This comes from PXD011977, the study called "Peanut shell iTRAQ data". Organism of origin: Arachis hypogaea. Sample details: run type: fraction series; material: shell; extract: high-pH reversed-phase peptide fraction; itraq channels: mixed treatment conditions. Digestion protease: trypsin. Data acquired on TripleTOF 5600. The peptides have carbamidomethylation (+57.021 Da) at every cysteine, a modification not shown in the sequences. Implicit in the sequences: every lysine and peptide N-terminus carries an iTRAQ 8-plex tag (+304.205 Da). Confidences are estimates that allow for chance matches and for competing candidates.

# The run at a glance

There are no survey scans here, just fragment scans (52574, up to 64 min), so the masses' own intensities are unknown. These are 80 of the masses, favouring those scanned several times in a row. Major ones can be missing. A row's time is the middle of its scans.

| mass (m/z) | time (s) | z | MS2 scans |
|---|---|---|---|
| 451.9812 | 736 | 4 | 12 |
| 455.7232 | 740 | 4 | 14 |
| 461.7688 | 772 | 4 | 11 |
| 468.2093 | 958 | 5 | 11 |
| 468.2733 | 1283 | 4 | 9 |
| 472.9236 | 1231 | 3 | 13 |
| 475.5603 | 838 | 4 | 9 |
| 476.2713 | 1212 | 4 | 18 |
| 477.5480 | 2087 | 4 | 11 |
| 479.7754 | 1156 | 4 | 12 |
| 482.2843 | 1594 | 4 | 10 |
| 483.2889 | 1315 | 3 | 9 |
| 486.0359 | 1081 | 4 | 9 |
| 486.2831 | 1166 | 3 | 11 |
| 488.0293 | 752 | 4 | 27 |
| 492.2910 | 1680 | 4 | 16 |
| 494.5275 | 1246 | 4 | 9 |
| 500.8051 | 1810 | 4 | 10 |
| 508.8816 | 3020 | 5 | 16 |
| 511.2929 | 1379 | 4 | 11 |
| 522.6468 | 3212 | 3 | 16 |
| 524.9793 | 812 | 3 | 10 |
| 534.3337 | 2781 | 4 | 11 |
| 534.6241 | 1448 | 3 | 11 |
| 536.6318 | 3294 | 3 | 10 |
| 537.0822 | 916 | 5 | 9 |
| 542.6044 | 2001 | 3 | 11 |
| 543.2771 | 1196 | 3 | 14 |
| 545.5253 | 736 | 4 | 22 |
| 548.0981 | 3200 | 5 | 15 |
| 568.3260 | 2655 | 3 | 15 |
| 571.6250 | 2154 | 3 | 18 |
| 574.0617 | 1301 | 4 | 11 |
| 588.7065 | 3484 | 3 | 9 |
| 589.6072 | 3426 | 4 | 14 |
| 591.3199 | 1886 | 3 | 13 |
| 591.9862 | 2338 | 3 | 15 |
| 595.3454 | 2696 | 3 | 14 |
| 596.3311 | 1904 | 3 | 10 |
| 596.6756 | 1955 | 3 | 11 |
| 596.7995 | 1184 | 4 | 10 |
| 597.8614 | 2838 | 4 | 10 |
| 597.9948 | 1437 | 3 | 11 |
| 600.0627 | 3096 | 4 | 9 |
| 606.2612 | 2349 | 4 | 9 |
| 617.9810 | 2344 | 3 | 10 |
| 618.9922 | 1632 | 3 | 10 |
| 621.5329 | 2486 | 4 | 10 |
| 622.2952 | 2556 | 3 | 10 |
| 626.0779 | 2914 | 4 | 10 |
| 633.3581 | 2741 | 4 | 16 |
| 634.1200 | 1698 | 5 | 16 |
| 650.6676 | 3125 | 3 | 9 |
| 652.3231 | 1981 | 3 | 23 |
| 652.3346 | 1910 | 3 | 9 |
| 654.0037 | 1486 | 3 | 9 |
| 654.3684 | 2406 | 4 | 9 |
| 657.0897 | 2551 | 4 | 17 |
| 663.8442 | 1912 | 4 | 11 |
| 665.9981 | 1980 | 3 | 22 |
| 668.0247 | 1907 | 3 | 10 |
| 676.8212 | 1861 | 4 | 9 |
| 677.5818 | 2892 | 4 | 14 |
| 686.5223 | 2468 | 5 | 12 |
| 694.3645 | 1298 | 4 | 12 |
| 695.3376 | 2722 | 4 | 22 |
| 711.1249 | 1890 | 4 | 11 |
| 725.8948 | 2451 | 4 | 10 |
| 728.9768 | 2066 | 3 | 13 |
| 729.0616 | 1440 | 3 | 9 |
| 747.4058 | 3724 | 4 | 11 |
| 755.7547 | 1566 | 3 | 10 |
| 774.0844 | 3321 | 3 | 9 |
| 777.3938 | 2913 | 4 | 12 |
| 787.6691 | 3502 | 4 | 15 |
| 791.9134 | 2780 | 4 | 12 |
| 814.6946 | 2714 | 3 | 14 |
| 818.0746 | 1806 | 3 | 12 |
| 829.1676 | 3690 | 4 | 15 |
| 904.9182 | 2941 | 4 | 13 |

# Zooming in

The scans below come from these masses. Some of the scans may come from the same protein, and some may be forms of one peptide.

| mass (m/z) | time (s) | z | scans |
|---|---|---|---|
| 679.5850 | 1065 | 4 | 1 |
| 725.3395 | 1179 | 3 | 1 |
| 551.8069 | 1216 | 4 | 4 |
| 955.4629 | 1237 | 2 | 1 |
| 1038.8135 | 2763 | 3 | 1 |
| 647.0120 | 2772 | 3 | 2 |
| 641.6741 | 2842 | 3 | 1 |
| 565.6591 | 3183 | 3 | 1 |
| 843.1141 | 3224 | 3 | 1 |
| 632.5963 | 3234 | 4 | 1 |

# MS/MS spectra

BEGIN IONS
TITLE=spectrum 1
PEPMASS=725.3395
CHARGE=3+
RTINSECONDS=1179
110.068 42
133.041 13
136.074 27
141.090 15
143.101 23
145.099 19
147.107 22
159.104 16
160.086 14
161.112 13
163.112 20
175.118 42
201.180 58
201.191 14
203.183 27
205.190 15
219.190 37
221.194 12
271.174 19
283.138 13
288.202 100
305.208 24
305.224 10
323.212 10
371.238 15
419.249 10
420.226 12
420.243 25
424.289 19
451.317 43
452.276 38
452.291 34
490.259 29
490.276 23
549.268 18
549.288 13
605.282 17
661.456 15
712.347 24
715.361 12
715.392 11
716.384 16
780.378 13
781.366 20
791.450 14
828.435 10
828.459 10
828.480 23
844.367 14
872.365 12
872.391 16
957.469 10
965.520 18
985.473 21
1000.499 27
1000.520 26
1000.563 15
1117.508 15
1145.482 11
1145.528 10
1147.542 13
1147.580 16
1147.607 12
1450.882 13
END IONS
Peptide: DEYCLCHLATGDM[Oxidation]LR (confidence 90%); alternatively DEYCLCH[Oxidation]LATGDMLR (confidence 10%)
These differ only in where the modification sits.
Source protein: adenylate kinase (Ahy_A01g002415, A0A445ER63)
Peak assignments, taking the likeliest candidate: immonium H (110.068), immonium C(cam) (133.041), immonium Y (136.074), y1 (175.118), y2-NH3 (271.174), y2 (288.202), y3-CH4SO (371.238), b1 (420.243), b2 (549.288), b3 (712.347), y8-CH4SO (828.459), b4 (872.365), a5 (957.469), y9-CH4SO (965.520), b5 (985.473), b6 (1145.482)

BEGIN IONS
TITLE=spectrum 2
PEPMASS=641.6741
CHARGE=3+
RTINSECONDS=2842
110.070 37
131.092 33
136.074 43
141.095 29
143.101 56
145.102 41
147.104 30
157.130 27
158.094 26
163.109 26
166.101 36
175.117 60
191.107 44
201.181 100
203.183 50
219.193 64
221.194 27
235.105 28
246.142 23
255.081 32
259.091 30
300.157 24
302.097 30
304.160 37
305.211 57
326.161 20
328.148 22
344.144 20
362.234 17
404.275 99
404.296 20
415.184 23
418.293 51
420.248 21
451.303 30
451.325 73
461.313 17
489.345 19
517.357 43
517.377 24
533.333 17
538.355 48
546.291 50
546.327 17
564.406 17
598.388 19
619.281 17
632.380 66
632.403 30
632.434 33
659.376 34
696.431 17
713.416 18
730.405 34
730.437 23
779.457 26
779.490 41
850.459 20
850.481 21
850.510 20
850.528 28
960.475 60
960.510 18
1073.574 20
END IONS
Peptide: VLN[Deamidated]FAIDDAILEER (confidence 99%)
Source protein: a variant or close relative of adenylate kinase (Ahy_A01g002415, A0A445ER63)
Peak assignments: y1-NH3 (158.094), y1 (175.117), internal-AID (300.157), internal-DDA (302.097), y2 (304.160), tag ion (305.211), internal-IDD (344.144), b1 (404.275), internal-AIDD (415.184), b2 (517.357), y4 (546.291), b3 (632.403), y5 (659.376), y6 (730.405), b4 (779.457), b5 (850.510), y8 (960.475)

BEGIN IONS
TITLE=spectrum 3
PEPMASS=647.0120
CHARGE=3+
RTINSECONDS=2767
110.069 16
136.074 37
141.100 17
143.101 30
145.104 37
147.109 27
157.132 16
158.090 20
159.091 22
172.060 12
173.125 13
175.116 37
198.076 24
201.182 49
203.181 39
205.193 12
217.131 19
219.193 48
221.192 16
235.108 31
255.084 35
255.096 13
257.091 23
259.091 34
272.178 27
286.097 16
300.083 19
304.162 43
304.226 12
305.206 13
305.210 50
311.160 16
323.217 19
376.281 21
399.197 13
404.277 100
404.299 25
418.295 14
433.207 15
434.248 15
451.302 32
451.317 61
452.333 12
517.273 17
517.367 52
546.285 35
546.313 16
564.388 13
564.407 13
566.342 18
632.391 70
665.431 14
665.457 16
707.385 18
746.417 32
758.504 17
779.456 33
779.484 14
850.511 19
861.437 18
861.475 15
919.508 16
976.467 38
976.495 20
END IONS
Peptide: VLN[Deamidated]FAIDDSILEER (confidence 99%)
Source protein: adenylate kinase (Ahy_A01g002415, A0A445ER63)
Peak assignments: y1-NH3 (158.090), y1 (175.116), y2 (304.162), a1 (376.281), b1 (404.277), y3 (433.207), b2 (517.367), y4 (546.285), b3 (632.391), y6 (746.417), b4 (779.456), b5 (850.511), y7 (861.437), y8 (976.467)

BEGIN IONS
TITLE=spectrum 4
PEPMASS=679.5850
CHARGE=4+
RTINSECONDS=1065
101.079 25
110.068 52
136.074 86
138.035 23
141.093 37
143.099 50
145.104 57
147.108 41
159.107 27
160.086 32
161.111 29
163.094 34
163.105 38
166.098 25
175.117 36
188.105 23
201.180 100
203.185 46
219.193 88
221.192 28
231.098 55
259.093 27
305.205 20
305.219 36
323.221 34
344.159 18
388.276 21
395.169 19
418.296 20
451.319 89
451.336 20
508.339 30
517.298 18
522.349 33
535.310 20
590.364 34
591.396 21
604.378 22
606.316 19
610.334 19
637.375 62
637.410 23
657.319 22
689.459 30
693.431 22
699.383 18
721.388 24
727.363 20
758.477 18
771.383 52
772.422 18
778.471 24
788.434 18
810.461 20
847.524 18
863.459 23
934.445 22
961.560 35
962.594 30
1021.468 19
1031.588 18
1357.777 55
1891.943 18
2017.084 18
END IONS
Peptide: TSYDYSSSGPAVNMAGSVN[Deamidated]AK (confidence 80%); alternatively something unlisted (confidence 20%)
Source protein: PB1-like domain-containing protein (Ahy_A08g040669, A0A445BZZ4), if the peptide is right
Peak assignments: immonium Y (136.074), y1 (451.319), y2 (522.349), y3 (637.375), b4 (771.383), y6-NH3 (863.459), b5 (934.445), b6 (1021.468)

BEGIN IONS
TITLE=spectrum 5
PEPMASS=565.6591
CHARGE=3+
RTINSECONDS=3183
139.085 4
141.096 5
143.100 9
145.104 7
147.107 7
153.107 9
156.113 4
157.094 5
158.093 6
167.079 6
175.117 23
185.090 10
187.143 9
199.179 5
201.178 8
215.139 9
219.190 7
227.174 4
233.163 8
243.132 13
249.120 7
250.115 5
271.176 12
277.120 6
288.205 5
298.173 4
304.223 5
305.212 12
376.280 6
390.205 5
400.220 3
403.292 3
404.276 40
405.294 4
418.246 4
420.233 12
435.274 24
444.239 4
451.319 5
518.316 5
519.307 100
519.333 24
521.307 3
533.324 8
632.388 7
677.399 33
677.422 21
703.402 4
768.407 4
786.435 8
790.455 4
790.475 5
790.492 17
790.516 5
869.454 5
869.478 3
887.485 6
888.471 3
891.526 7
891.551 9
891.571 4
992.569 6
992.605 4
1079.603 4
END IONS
Peptide: VDPSTTLLEFLR (confidence 99%)
Source protein: indole-3-acetaldehyde oxidase (Ahy_B07g088347, A0A444YEA3)
Peak assignments: y1-NH3 (158.093), internal-PS-H2O (167.079), y1 (175.117), internal-PS (185.090), internal-TL-CO (187.143), internal-LL-CO (199.179), internal-TL (215.139), internal-LL (227.174), internal-LE (243.132), y2-NH3 (271.176), y2 (288.205), tag ion (305.212), a1 (376.280), b1 (404.276), y3-NH3 (418.246), y3 (435.274), b2 (519.307), y5 (677.399), b4 (703.402), b5-H2O (786.435), y6 (790.475), b6-H2O (887.485), y7 (891.526), y8 (992.569), y9 (1079.603)

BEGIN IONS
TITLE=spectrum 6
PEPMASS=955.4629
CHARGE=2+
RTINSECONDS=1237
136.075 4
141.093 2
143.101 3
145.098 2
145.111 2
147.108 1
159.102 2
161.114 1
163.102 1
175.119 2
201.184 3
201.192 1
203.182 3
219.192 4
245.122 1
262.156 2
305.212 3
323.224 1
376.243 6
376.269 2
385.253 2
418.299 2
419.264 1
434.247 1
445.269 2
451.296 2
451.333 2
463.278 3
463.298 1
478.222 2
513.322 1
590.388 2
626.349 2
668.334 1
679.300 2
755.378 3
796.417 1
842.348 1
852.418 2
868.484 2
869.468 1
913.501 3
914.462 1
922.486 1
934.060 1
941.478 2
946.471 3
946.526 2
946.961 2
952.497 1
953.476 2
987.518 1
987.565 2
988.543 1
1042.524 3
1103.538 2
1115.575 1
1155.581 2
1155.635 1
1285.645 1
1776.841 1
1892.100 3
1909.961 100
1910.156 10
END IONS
Peptide: ASYELSLYSNSESR (confidence 99%)
Source protein: PB1-like domain-containing protein (Ahy_A08g040669, A0A445BZZ4)
Peak assignments: immonium Y (136.075), y1 (175.119), y2-NH3 (245.122), tag ion (305.212), b1 (376.243), b2-H2O (445.269), b2 (463.278), y4 (478.222), b3 (626.349), y6 (679.300), b4 (755.378), y7 (842.348), b5 (868.484), precursor-H2O++ (946.471), precursor-NH3++ (946.961), y10 (1155.581)

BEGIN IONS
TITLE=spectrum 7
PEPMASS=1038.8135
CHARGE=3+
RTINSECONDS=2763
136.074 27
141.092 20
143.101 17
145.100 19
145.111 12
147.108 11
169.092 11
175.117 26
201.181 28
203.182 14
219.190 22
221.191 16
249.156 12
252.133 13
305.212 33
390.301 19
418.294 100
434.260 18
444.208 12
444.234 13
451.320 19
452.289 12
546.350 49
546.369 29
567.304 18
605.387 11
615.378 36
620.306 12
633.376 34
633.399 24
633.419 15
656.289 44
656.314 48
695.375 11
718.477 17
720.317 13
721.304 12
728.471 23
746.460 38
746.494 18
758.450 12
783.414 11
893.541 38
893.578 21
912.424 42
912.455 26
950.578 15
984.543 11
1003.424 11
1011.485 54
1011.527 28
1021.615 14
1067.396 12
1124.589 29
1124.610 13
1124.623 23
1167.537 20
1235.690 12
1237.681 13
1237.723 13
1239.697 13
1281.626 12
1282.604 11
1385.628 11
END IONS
Peptide: EEGYEVILINSNPATIM[Oxidation]TDPDMADR (confidence 50%); alternatively EEGYEVILINSNPATIMTDPDM[Oxidation]ADR (confidence 35%)
These differ only in where the modification sits.
Source protein: Carbamoyl phosphate synthase arginine-specific large chain, chloroplastic (Ahy_A08g039279, A0A445BW99)
Peak assignments, taking the likeliest candidate: immonium Y (136.074), y1 (175.117), tag ion (305.212), b1 (434.260), b5 (912.424), b6 (1011.485), y9 (1067.396), b7 (1124.589), b8 (1237.681), y13-CH4SO (1385.628)

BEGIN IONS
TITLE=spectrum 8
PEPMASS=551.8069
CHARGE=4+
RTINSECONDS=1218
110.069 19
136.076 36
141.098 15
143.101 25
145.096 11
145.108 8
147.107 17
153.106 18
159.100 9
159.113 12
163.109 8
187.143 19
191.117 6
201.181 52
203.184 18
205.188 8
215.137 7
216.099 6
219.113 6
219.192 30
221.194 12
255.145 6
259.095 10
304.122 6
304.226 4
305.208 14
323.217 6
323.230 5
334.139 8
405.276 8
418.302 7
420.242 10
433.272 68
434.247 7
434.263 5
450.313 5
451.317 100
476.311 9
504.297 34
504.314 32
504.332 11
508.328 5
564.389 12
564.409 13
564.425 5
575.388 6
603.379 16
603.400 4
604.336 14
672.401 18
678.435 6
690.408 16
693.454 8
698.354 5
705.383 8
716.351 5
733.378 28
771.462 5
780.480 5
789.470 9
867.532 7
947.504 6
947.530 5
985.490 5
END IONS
Peptide: QAVSVFADSQSSEIK (confidence 99%)
Source protein: Beta-adaptin-like protein (Ahy_A10g048123, A0A445B4A4)
Peak assignments: internal-FAD (334.139), a1 (405.276), b1 (433.272), y5++ (434.263), y1 (451.317), a2 (476.311), b2 (504.314), y2 (564.409), a3 (575.388), b3 (603.379), b4-H2O (672.401), b4 (690.408), y3 (693.454), b5-H2O (771.462), y4 (780.480), b5 (789.470)

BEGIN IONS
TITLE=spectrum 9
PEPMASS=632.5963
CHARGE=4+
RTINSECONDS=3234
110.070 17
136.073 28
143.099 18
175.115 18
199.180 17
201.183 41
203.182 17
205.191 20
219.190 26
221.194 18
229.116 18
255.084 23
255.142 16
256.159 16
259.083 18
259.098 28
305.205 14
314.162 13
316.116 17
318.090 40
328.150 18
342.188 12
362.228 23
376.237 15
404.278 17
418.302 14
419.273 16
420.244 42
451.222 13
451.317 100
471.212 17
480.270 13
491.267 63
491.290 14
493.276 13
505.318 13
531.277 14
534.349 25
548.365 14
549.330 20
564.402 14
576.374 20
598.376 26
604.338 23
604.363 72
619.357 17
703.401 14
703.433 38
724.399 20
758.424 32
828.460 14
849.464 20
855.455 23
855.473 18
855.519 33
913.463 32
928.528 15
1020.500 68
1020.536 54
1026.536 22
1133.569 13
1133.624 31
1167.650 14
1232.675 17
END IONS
Peptide: GELVSDDLVVGIIDEAM[Oxidation]K (confidence 99%)
Source protein: adenylate kinase (Ahy_A01g002415, A0A445ER63)
Peak assignments: internal-SDD (318.090), b1 (362.228), y1 (451.317), b2 (491.267), a3 (576.374), b3 (604.363), b4 (703.433), y5-CH4SO (849.464), y5 (913.463), b7 (1020.500), y6 (1026.536), b9 (1232.675)

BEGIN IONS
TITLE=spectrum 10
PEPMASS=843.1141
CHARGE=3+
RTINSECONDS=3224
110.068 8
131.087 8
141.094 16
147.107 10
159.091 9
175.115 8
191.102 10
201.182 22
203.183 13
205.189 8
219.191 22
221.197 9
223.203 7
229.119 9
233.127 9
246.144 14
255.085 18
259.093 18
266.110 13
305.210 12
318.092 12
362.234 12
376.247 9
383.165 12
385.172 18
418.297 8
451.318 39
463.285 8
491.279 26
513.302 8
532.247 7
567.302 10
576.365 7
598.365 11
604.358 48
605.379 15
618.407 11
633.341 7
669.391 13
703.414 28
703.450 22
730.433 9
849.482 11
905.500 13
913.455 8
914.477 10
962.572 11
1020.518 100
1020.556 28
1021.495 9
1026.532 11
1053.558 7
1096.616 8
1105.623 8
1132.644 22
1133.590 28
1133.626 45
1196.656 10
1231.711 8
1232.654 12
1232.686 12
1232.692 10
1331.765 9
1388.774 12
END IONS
The same neutral mass as scan 9, in a different charge state and at about the same time. The peaks in common include scan 9's b1, b2, b3, b7, b9, y1, y5 and y6.
Peptide: GELVSDDLVVGIIDEAM[Oxidation]K (confidence 99%)
Source protein: adenylate kinase (Ahy_A01g002415, A0A445ER63)
Peak assignments: internal-SDD (318.092), b1 (362.234), y1 (451.318), a2 (463.285), b2 (491.279), a3 (576.365), y2 (598.365), b3 (604.358), y3 (669.391), b6 (905.500), y5 (913.455), b7 (1020.518), y6 (1026.532), b8 (1133.590), y8 (1196.656), b9 (1232.654), b11 (1388.774)

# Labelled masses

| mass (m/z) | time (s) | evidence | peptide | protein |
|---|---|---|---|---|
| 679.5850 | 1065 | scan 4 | TSYDYSSSGPAVNMAGSVN[Deamidated]AK (uncertain) | PB1-like domain-containing protein (A0A445BZZ4), if the peptide is right |
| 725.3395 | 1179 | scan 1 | DEYCLCHLATGDM[Oxidation]LR (site uncertain) | adenylate kinase (A0A445ER63) |
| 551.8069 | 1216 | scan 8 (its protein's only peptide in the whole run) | QAVSVFADSQSSEIK | Beta-adaptin-like protein (A0A445B4A4) (rests on one peptide) |
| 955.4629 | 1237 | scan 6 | ASYELSLYSNSESR | PB1-like domain-containing protein (A0A445BZZ4) |
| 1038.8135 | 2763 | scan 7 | EEGYEVILINSNPATIM[Oxidation]TDPDMADR (site uncertain) | Carbamoyl phosphate synthase arginine-specific large chain, chloroplastic (A0A445BW99) |
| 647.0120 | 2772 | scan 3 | VLN[Deamidated]FAIDDSILEER | adenylate kinase (A0A445ER63) |
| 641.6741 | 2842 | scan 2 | VLN[Deamidated]FAIDDAILEER | a variant or close relative of adenylate kinase (A0A445ER63) |
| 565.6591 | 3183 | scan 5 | VDPSTTLLEFLR | indole-3-acetaldehyde oxidase (A0A444YEA3) |
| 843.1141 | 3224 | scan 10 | GELVSDDLVVGIIDEAM[Oxidation]K | adenylate kinase (A0A445ER63) |
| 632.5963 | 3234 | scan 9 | GELVSDDLVVGIIDEAM[Oxidation]K | adenylate kinase (A0A445ER63) |

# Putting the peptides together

- Scans 1, 2, 3, 9 and 10: 4 peptides of adenylate kinase (Ahy_A01g002415, A0A445ER63) or of its close relatives.